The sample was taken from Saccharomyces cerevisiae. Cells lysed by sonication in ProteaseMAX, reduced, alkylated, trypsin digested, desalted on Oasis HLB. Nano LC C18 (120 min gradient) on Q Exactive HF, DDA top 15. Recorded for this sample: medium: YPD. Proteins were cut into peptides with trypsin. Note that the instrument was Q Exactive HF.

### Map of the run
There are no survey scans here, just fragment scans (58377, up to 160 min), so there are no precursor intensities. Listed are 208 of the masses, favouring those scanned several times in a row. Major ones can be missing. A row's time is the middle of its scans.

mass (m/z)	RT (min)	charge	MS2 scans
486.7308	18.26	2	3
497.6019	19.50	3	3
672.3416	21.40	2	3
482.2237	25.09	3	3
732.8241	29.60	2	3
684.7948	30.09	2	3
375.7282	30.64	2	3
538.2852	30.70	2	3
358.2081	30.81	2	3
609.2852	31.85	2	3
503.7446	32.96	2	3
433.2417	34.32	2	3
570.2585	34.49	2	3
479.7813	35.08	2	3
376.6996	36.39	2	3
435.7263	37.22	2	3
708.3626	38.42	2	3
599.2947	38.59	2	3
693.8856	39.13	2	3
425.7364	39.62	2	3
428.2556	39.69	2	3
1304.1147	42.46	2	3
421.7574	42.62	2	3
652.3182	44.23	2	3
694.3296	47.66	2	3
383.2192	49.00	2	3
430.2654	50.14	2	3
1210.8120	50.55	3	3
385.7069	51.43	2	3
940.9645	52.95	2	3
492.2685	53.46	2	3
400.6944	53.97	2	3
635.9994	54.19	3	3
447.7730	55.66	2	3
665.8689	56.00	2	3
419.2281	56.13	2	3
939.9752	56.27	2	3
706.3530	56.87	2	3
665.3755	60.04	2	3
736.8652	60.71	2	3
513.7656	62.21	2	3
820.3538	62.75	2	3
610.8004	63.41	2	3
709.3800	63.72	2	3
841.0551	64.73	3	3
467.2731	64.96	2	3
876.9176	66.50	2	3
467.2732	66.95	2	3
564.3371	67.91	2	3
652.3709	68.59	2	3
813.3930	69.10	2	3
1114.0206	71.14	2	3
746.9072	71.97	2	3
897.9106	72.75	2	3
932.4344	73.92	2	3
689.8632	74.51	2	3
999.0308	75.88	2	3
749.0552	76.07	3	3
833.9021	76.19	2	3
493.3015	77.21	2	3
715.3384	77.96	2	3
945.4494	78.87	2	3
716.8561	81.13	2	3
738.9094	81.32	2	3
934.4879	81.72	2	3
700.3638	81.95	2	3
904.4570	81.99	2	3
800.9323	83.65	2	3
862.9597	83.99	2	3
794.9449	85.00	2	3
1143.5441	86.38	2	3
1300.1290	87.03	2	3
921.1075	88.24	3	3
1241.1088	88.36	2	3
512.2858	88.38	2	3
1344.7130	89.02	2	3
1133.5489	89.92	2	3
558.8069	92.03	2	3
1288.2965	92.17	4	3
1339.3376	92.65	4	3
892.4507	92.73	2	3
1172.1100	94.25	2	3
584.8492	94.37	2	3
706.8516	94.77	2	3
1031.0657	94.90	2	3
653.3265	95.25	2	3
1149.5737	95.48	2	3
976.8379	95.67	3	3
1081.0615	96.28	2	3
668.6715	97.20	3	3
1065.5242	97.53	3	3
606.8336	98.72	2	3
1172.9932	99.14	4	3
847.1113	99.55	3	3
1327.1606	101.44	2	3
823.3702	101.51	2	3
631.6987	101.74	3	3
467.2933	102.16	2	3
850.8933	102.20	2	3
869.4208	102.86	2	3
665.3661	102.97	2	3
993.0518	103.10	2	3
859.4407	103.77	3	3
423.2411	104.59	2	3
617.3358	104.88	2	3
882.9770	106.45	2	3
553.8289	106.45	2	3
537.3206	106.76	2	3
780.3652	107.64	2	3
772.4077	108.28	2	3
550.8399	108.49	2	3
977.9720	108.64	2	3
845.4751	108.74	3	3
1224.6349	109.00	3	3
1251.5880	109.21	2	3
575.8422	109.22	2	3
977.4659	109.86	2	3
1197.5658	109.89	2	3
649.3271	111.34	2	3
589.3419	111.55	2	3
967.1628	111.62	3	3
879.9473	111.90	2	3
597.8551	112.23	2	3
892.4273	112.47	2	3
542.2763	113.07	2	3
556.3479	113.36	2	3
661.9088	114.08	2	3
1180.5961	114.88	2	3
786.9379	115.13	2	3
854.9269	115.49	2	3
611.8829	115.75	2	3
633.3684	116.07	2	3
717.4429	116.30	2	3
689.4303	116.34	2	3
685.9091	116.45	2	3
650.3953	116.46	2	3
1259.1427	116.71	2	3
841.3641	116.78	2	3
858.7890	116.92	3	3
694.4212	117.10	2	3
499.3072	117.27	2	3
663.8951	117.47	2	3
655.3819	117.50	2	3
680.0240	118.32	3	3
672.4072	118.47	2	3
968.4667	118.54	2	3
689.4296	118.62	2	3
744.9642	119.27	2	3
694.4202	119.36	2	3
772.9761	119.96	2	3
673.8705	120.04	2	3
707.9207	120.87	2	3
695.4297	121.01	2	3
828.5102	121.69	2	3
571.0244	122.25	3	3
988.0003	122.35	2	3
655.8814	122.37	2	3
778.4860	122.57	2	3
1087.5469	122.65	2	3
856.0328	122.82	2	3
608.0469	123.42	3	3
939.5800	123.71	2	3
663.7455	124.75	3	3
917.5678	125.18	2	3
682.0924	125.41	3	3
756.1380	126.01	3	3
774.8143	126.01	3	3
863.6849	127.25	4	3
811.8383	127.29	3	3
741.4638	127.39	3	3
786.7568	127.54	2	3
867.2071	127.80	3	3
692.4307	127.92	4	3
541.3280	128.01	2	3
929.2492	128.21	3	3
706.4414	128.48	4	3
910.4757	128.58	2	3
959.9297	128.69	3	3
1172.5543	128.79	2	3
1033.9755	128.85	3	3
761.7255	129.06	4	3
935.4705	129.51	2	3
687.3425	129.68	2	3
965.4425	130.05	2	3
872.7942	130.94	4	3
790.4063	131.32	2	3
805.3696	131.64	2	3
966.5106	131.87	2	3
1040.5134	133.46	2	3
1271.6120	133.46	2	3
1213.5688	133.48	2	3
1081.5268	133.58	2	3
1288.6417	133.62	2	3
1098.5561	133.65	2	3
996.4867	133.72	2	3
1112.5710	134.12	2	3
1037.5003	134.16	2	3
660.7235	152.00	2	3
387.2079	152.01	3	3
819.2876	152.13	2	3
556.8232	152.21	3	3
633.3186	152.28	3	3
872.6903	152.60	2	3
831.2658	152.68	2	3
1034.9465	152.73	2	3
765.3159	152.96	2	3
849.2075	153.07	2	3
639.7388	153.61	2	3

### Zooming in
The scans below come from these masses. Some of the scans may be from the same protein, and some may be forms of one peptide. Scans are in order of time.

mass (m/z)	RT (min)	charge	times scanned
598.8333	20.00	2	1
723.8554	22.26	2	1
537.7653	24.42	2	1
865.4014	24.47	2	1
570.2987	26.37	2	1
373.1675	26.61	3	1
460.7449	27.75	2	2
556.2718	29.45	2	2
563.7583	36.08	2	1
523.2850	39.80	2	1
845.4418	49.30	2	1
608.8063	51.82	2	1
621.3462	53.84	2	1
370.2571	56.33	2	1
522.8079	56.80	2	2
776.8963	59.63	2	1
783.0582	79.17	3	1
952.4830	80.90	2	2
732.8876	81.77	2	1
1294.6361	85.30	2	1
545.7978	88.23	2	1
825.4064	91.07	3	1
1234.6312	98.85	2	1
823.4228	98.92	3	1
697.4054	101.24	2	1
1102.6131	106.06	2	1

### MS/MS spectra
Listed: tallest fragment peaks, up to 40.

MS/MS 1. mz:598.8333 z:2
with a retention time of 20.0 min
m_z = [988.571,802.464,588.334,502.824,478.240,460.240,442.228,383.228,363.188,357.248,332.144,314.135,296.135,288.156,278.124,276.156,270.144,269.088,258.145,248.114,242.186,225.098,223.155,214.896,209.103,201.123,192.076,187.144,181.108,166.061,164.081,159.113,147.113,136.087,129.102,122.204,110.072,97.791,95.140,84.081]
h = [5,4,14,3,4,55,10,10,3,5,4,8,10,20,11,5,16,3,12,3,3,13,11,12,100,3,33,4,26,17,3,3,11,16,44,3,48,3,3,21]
Potential peptides: {"AHSVTIKPSEK": "99%"}
Peak assignments: 84.081: K-17 immonium; 110.072: H immonium; 129.102: y1-18; 147.113: y1; 181.108: a2; 201.123: internal VT; 209.103: b2; 225.098: internal HS; 242.186: internal IK; 258.145: y2-18; 270.144: internal SVT-18; 276.156: y2; 278.124: b3-18; 288.156: internal SVT; 296.135: b3; 314.135: internal PSE; 363.188: y3; 442.228: y4-18; 460.240: y4; 478.240: b5-18; 588.334: y5; 802.464: y7; 988.571: y9

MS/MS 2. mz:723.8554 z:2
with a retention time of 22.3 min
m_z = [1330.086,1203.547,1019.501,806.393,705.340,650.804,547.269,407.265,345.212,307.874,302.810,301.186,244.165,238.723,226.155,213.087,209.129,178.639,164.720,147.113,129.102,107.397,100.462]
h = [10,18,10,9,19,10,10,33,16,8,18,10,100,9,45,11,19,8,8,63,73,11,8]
Potential peptides: {"KPSDGTGVSASDTPK": "98%"}
Peak assignments: 129.102: y1-18; 147.113: y1; 209.129: b2-17; 226.155: b2; 244.165: y2; 345.212: y3; 547.269: y5; 650.804: b14(2+); 705.340: y7; 1019.501: y11; 1203.547: b13

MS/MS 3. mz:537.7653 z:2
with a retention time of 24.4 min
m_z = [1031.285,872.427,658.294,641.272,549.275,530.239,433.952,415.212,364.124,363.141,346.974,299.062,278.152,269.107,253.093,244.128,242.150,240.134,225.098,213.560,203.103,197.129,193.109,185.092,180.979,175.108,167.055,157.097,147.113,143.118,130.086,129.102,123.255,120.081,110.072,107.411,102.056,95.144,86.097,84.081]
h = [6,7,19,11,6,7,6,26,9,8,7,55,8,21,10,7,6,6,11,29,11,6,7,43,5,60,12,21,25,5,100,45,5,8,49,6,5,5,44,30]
Potential peptides: {"TTTLQDHMK": "99%"}
Peak assignments: 84.081: K-17 immonium; 86.097: L/I immonium; 110.072: H immonium; 129.102: y1-18; 130.086: y1-17; 147.113: y1; 175.108: a2; 185.092: b2-18; 203.103: b2; 225.098: internal DH-28; 242.150: internal LQ; 253.093: internal DH; 269.107: internal HM; 278.152: y2; 415.212: y3; 530.239: y4; 641.272: y5-17; 658.294: y5; 872.427: y7

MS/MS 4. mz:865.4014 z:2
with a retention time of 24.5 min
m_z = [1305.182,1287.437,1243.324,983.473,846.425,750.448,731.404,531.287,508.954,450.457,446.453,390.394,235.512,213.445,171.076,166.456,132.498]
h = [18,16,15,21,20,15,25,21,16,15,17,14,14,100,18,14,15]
Potential peptides: {"TSSSTEGPHDTVGTTPR": "90%"}
Peak assignments: 171.076: b2-18; 531.287: y5; 731.404: y7; 846.425: y8; 983.473: y9

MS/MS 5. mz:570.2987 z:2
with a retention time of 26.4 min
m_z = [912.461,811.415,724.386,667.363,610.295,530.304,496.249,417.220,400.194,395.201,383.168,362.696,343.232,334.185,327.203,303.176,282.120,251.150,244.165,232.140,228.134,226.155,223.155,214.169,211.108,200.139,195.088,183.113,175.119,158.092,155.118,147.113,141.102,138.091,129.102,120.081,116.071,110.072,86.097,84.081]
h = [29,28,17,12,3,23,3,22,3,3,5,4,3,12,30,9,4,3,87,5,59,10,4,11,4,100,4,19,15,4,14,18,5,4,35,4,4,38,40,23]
Potential peptides: {"NLTSGHLNAGR": "99%"}
Peak assignments: 86.097: L/I immonium; 110.072: H immonium; 158.092: y1-17; 175.119: y1; 195.088: internal GH; 200.139: a2; 211.108: b2-17; 223.155: internal HL-28; 228.134: b2; 232.140: y2; 251.150: internal HL; 282.120: internal SGH; 303.176: y3; 334.185: y6(2+); 362.696: y7(2+); 383.168: internal TSGH; 395.201: internal SGHL; 400.194: y4-17; 417.220: y4; 530.304: y5; 610.295: b6; 667.363: y6; 724.386: y7; 811.415: y8; 912.461: y9

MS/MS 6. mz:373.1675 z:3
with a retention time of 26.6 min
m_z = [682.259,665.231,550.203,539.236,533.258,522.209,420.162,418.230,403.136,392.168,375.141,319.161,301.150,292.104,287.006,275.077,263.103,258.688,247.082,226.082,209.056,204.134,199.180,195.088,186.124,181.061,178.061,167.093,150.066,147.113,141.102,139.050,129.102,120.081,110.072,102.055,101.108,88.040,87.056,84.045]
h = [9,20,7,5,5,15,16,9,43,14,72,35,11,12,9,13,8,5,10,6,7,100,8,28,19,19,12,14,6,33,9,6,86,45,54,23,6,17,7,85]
Potential peptides: {"ENGHFDVDGK": "99%"}
Peak assignments: 84.045: E-18 immonium; 87.056: N immonium; 88.040: D immonium; 101.108: K immonium; 102.055: a1; 110.072: H immonium; 120.081: F immonium; 129.102: y1-18; 147.113: y1; 186.124: y2-18; 204.134: y2; 226.082: b2-18; 301.150: y3-18; 319.161: y3; 418.230: y4; 420.162: b4-18; 533.258: y5; 682.259: b6-18

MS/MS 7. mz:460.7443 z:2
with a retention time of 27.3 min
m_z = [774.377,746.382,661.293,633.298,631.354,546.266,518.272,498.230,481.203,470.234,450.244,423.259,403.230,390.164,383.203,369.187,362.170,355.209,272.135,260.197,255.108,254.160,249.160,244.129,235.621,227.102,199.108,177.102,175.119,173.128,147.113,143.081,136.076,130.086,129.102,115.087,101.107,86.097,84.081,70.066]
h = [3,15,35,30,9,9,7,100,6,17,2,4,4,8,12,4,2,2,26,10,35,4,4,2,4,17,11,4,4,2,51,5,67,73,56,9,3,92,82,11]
Potential peptides: {"DRPEYLK": "99%"}
Peak assignments: 70.066: P immonium; 84.081: K-17 immonium; 86.097: L/I immonium; 101.107: K immonium; 129.102: y1-18; 130.086: y1-17; 136.076: Y immonium; 147.113: y1; 199.108: internal PE-28; 227.102: internal PE; 254.160: internal RP; 255.108: b2-17; 260.197: y2; 272.135: b2; 369.187: b3; 383.203: internal RPE; 390.164: internal PEY; 403.230: y6(2+); 423.259: y3; 470.234: a4; 481.203: b4-17; 498.230: b4; 546.266: internal RPEY; 633.298: a5; 661.293: b5; 746.382: a6; 774.377: b6

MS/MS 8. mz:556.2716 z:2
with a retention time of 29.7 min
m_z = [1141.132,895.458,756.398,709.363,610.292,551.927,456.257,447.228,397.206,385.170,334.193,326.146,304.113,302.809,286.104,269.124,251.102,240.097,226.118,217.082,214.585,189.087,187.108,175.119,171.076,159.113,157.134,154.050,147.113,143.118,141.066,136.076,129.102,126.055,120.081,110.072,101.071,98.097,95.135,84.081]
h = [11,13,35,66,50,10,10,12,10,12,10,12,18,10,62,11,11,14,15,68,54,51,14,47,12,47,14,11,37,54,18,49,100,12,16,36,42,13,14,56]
Potential peptides: {"SESVVYQGSR": "99%"}
Peak assignments: 101.071: Q immonium; 136.076: Y immonium; 175.119: y1; 189.087: a2; 217.082: b2; 286.104: b3-18; 304.113: b3; 385.170: b4-18; 447.228: y4; 610.292: y5; 709.363: y6; 895.458: y8

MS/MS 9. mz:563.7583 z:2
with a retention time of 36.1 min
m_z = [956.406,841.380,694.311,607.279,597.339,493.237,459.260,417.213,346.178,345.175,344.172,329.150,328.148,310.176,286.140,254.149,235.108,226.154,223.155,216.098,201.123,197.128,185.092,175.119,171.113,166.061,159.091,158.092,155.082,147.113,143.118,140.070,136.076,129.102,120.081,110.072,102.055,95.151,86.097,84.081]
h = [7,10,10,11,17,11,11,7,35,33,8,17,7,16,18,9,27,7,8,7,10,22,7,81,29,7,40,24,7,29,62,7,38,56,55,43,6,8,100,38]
Potential peptides: {"GIDFSNGSSSR": "99%"}
Peak assignments: 86.097: L/I immonium; 120.081: F immonium; 143.118: a2; 158.092: y1-17; 171.113: b2; 175.119: y1; 235.108: internal FS; 286.140: b3; 493.237: y5; 607.279: y6; 694.311: y7; 841.380: y8; 956.406: y9

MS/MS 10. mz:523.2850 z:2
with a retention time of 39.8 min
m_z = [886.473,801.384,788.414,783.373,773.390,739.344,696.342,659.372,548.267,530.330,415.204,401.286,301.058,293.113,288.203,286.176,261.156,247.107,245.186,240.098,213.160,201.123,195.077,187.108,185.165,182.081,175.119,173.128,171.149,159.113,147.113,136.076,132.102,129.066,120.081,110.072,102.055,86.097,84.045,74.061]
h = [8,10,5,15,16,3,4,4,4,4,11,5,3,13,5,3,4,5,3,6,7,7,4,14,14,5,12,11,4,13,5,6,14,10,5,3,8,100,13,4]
Potential peptides: {"SVAEGGGKVNK": "80%"}
Peak assignments: 84.045: E-18 immonium; 102.055: E immonium; 147.113: y1; 159.113: a2; 187.108: b2; 261.156: y2

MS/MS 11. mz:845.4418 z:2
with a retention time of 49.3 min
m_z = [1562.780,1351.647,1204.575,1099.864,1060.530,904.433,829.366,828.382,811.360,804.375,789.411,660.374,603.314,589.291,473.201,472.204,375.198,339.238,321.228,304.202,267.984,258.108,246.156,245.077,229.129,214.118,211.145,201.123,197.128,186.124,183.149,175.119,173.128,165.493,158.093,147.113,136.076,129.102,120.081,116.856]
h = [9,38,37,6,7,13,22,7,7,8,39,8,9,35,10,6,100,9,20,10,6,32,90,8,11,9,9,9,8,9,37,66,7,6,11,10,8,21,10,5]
Potential peptides: {"KPIFGSGVDESPSTLR": "90%"}
Peak assignments: 120.081: F immonium; 158.093: y1-17; 175.119: y1; 321.228: b3-18; 339.238: b3; 660.374: y6; 789.411: y7; 904.433: y8; 1060.530: y10; 1204.575: y12; 1351.647: y13

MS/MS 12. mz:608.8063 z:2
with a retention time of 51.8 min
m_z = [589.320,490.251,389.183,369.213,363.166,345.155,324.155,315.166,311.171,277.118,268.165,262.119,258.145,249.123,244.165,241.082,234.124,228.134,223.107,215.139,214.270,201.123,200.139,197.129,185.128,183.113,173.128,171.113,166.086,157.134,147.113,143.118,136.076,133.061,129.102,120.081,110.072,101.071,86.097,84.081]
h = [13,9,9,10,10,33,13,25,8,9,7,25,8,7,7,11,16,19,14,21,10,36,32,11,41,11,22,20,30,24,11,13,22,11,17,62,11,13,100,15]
Potential peptides: {"LGDDNIVDVEK": "90%"}
Peak assignments: 84.081: K-17 immonium; 86.097: L/I immonium; 129.102: y1-18; 143.118: a2; 147.113: y1; 171.113: b2; 258.145: a3; 490.251: y4; 589.320: y5

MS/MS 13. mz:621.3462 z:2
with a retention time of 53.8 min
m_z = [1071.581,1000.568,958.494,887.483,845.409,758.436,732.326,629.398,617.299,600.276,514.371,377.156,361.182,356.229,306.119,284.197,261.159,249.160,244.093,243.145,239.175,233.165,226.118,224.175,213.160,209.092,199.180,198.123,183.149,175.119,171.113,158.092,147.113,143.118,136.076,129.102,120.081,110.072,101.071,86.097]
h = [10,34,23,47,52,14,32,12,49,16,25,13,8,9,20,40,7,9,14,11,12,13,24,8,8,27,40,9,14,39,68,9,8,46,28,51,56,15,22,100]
Potential peptides: {"AVLILDQQGER": "99%"}
Peak assignments: 86.097: L/I immonium; 101.071: Q immonium; 143.118: a2; 158.092: y1-17; 171.113: b2; 175.119: y1; 213.160: internal VL; 244.093: internal DQ; 284.197: b3; 361.182: y3; 600.276: y5-17; 617.299: y5; 732.326: y6; 845.409: y7; 958.494: y8; 1071.581: y9

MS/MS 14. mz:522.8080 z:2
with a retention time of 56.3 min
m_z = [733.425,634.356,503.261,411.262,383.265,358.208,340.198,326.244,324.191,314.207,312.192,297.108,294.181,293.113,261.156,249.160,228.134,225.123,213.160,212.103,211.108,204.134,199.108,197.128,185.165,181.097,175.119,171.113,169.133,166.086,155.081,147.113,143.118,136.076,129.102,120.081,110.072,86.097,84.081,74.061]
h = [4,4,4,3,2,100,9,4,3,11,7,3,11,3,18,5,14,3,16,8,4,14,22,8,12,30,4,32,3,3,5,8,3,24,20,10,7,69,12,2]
Potential peptides: {"PTIVLYPGGK": "99%"}
Peak assignments: 74.061: T immonium; 84.081: K-17 immonium; 86.097: L/I immonium; 129.102: y1-18; 136.076: Y immonium; 147.113: y1; 155.081: internal PG; 171.113: a2; 181.097: b2-18; 185.165: internal IV-28; 199.108: b2; 204.134: y2; 212.103: internal PGG; 213.160: internal IV; 261.156: y3; 294.181: b3-18; 312.192: b3; 314.207: internal TIV; 326.244: internal IVL; 340.198: y4-18; 358.208: y4; 383.265: a4; 411.262: b4; 634.356: y6; 733.425: y7

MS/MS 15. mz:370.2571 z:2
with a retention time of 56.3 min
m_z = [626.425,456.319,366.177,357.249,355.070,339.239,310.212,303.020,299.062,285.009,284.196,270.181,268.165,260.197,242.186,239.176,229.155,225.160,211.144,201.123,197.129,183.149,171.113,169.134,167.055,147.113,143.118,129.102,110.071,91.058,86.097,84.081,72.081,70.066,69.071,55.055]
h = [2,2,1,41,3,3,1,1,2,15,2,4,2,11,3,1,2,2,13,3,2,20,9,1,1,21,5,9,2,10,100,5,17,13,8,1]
Potential peptides: {"IGLVPLK": "99%"}
Peak assignments: 70.066: P immonium; 72.081: V immonium; 84.081: K-17 immonium; 86.097: L/I immonium; 129.102: y1-18; 143.118: a2; 147.113: y1; 169.134: internal VP-28; 171.113: b2; 183.149: internal PL-28; 197.129: internal VP; 211.144: internal PL; 242.186: y2-18; 260.197: y2; 270.181: internal GLV; 284.196: b3; 310.212: internal LVP; 339.239: y3-18; 357.249: y3; 456.319: y4; 626.425: y6

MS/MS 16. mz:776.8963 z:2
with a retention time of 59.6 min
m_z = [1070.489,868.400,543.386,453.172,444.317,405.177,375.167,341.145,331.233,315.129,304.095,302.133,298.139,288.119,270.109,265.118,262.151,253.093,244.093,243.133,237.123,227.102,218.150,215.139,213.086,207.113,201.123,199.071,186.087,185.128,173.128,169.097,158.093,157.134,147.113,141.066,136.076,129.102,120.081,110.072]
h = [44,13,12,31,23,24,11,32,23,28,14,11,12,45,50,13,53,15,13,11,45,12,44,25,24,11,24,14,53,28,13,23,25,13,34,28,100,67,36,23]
Potential peptides: {"ADTYANATSDVLIAK": "90%"}
Peak assignments: 129.102: y1-18; 136.076: Y immonium; 147.113: y1; 201.123: y2-17; 218.150: y2; 270.109: b3-18; 288.119: b3; 302.133: internal SDV; 331.233: y3; 444.317: y4; 543.386: y5

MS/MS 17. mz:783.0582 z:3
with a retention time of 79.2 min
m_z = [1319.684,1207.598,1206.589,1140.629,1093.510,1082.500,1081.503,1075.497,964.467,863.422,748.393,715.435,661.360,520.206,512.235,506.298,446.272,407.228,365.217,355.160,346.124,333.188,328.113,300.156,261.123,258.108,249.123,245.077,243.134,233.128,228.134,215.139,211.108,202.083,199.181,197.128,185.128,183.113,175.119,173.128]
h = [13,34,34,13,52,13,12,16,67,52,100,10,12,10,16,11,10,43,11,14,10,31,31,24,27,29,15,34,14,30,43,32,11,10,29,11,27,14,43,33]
Potential peptides: {"AIDETIDNGVILETDSNTIASR": "99%"}
Peak assignments: 175.119: y1; 185.128: b2; 197.128: internal TI-18; 202.083: internal SN; 215.139: internal TI; 243.134: internal LE; 245.077: internal DE; 300.156: b3; 328.113: internal DET-18; 333.188: y3; 346.124: internal DET; 446.272: y4; 512.235: b5-18; 661.360: y6; 748.393: y7; 863.422: y8; 964.467: y9; 1075.497: y10-18; 1093.510: y10; 1206.589: y11; 1207.598: y11 isotope; 1319.684: y12

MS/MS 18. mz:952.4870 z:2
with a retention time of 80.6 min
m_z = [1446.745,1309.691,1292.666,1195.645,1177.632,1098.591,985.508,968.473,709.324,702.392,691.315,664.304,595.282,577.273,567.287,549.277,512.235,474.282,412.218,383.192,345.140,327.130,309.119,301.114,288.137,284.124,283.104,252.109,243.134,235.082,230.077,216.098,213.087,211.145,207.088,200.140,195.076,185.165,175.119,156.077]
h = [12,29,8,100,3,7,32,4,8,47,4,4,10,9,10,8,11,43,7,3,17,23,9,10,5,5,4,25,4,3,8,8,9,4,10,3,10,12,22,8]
Potential peptides: {"ETNIHNPLPADLDWIR": "99%"}
Peak assignments: 175.119: y1; 211.145: internal PL; 213.087: b2-18; 216.098: internal TN; 252.109: internal HN; 284.124: internal PAD; 327.130: b3-18; 345.140: b3; 474.282: y3; 512.235: internal PADLD; 567.287: a5; 577.273: b5-18; 595.282: b5; 691.315: b6-18; 702.392: y5; 709.324: b6; 968.473: y8-17; 985.508: y8; 1098.591: y9; 1177.632: y10-18; 1195.645: y10; 1292.666: y11-17; 1309.691: y11; 1446.745: y12

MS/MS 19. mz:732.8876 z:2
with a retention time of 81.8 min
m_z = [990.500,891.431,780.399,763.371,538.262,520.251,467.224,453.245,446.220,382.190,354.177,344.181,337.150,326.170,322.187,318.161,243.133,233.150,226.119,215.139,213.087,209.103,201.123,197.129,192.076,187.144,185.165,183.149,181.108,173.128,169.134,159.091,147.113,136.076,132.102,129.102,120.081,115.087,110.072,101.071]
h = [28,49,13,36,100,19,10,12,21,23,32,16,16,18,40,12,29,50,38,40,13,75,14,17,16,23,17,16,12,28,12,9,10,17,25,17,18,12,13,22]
Potential peptides: {"AHLTDPQQVLETL": "99%"}
Peak assignments: 101.071: Q immonium; 110.072: H immonium; 132.102: y1; 181.108: a2; 209.103: b2; 213.087: internal DP; 215.139: y2-18; 226.119: internal PQ; 233.150: y2; 243.133: internal LE; 318.161: b6(2+); 322.187: b3; 344.181: y3-18; 354.177: internal PQQ; 382.190: b7(2+); 446.220: b8(2+); 453.245: internal PQQV; 467.224: internal HLTD; 520.251: b5-18; 538.262: b5; 763.371: b7; 891.431: b8; 990.500: b9

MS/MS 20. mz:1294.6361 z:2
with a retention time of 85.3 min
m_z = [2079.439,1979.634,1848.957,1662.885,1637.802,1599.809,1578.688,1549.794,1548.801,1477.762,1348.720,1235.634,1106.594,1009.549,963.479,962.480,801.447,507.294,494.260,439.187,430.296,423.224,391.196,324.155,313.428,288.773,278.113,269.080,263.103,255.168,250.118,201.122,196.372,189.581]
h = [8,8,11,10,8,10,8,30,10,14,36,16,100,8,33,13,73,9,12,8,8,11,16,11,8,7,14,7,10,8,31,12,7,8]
Potential peptides: {"NYLGEYGELAELEPAHPSESLLR with an M+1 precursor": "90%"}
Peak assignments: 201.122: internal SL; 250.118: a2; 278.113: b2; 391.196: b3; 801.447: y7; 1009.549: y9; 1106.594: y10; 1235.634: y11; 1348.720: y12; 1477.762: y13; 1548.801: y14; 1549.794: y14 isotope

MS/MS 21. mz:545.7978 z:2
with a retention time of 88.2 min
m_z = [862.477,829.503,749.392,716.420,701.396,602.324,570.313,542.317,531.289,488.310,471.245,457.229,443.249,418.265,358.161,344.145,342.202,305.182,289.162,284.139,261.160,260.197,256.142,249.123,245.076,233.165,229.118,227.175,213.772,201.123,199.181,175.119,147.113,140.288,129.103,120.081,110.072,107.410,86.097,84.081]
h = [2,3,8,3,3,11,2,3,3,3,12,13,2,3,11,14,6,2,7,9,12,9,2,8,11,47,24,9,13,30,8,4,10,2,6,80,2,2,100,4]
Potential peptides: {"DLLFALENR": "99%"}
Peak assignments: 86.097: L/I immonium; 120.081: F immonium; 175.119: y1; 199.181: internal LL-28; 201.123: a2; 227.175: internal LL; 229.118: b2; 233.165: internal LF-28; 261.160: internal LF; 289.162: y2; 342.202: b3; 531.289: y4; 602.324: y5; 749.392: y6; 862.477: y7

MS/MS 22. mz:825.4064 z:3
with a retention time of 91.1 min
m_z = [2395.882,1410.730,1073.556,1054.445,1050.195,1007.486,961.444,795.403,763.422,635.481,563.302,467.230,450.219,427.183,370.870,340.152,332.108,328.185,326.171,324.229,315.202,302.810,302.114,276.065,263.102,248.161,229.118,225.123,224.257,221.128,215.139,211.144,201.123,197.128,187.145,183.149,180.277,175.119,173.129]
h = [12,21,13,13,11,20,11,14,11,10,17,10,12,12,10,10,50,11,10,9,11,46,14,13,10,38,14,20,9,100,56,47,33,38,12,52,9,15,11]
Potential peptides: no peptide assigned

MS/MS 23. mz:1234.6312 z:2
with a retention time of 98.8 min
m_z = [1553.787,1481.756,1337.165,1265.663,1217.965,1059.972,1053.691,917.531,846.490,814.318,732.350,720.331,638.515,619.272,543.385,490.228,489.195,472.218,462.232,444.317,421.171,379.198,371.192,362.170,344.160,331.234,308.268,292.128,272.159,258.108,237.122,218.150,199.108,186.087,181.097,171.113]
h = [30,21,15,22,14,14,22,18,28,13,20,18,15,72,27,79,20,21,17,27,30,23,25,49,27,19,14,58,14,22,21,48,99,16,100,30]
Relative to scan 16, this peptide measures about 915.47 Da heavier. The peaks in common include scan 16's y2, y3, y4 and y5.
Potential peptides: {"LAPTYQELADTYANATSDVLIAK": "90%"}
Peak assignments: 218.150: y2; 331.234: y3; 444.317: y4; 543.385: y5; 846.490: y8; 917.531: y9; 1265.663: y12; 1481.756: y14

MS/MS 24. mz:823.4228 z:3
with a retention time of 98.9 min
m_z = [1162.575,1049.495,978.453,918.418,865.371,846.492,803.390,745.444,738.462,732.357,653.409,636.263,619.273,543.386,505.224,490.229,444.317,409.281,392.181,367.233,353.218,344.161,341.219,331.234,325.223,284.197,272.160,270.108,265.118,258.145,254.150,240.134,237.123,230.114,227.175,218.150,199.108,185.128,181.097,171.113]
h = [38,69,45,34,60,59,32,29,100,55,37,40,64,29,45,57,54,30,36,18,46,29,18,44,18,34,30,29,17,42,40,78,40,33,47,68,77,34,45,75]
The same neutral mass as scan 23, in a different charge state and at about the same time. Recurring here: that scan's y2, y3, y4, y5 and y8.
Potential peptides: {"LAPTYQELADTYANATSDVLIAK": "90%"}
Peak assignments: 185.128: b2; 218.150: y2; 331.234: y3; 444.317: y4; 543.386: y5; 745.444: y7; 803.390: b7; 846.492: y8

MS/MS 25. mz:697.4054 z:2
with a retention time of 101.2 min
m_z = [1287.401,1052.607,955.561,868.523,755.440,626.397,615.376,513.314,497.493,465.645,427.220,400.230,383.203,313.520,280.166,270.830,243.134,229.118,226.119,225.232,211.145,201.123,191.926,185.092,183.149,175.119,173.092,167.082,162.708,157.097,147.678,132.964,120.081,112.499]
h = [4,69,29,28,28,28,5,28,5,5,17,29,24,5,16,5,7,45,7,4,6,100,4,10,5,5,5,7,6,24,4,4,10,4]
Potential peptides: {"DLLPSLELLPQR": "99%"}
Peak assignments: 157.097: internal PS-28; 167.082: internal PS-18; 175.119: y1; 183.149: internal LP-28; 185.092: internal PS; 201.123: a2; 211.145: internal LP; 226.119: internal PQ; 229.118: b2; 243.134: internal LE; 383.203: y3-17; 400.230: y3; 427.220: internal PSLE; 513.314: y4; 626.397: y5; 755.440: y6; 868.523: y7; 955.561: y8; 1052.607: y9

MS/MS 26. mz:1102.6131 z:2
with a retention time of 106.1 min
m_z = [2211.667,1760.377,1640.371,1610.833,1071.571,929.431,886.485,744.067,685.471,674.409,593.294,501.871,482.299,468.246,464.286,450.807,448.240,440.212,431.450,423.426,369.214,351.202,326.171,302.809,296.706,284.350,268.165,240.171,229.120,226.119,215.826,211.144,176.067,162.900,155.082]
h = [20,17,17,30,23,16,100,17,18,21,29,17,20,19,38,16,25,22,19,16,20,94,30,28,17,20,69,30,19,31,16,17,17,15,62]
Potential peptides: {"LPGITLPDNLVANPDLIDSVK": "85%"}
Peak assignments: 211.144: b2; 240.171: a3; 268.165: b3; 326.171: internal LPD; 369.214: internal PGIT; 440.212: internal LPDN; 448.240: y4; 464.286: b5-18; 482.299: b5; 674.409: y6; 886.485: y8; 1071.571: y10

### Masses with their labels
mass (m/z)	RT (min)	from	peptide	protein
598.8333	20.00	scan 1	AHSVTIKPSEK	TDA3
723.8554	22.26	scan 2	KPSDGTGVSASDTPK	TAF4
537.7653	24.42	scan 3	TTTLQDHMK	TPS2
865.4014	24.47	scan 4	TSSSTEGPHDTVGTTPR	PBS2
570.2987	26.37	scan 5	NLTSGHLNAGR	GPD1
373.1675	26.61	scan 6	ENGHFDVDGK	PDI1
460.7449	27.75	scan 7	DRPEYLK	RPL10
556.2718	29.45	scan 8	SESVVYQGSR	PDI1
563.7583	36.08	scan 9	GIDFSNGSSSR	PBS2
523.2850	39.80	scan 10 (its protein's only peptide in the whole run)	SVAEGGGKVNK (uncertain)	GTB1, if the peptide is right (rests on one peptide)
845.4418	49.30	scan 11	KPIFGSGVDESPSTLR	UME1
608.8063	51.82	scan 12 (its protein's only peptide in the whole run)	LGDDNIVDVEK	HAT1 (rests on one peptide)
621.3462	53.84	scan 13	AVLILDQQGER	RET3
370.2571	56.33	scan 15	IGLVPLK	RPC40
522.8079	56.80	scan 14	PTIVLYPGGK	PDI1
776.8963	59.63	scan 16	ADTYANATSDVLIAK	PDI1
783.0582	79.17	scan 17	AIDETIDNGVILETDSNTIASR	RET3
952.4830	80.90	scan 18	ETNIHNPLPADLDWIR	TDA3
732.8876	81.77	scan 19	AHLTDPQQVLETL	TPS2
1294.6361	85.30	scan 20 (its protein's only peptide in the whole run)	NYLGEYGELAELEPAHPSESLLR with an M+1 precursor	GTB1 (rests on one peptide)
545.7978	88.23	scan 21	DLLFALENR	TAF4
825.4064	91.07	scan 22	unknown	-
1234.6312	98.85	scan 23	LAPTYQELADTYANATSDVLIAK	PDI1
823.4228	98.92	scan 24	LAPTYQELADTYANATSDVLIAK	PDI1
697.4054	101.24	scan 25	DLLPSLELLPQR	LYS1
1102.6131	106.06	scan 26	LPGITLPDNLVANPDLIDSVK	GPD1

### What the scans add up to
- Scans 1 and 18: 2 peptides of Putative oxidoreductase TDA3 (TDA3, P38758). These scans cover residues 219-234 and 359-369 of its 523 residues.
- Scans 2 and 21: 2 peptides of Transcription initiation factor TFIID subunit 4 (TAF4, P50105). These scans cover residues 7-21 and 363-371 of its 388 residues.
- Scans 3 and 19: 2 peptides of Trehalose-phosphatase (TPS2, P31688). These scans cover residues 107-115 and 831-843 of its 896 residues.
- Scans 4 and 9: 2 peptides of MAP kinase kinase PBS2 (PBS2, P08018). These scans cover residues 283-299 and 344-354 of its 668 residues.
- Scans 5 and 26: 2 peptides of Glycerol-3-phosphate dehydrogenase [NAD(+)] 1 (GPD1, Q00055). These scans cover residues 9-19 and 96-116 of its 391 residues.
- Scans 6, 8, 14, 16, 23 and 24: 5 peptides of Protein disulfide-isomerase (PDI1, P17967). These scans cover residues 412-434, 451-460, 462-471 and 482-491 of its 522 residues.
- Scans 13 and 17: 2 peptides of Coatomer subunit zeta (RET3, P53600). These scans cover residues 11-21 and 130-151 of its 189 residues.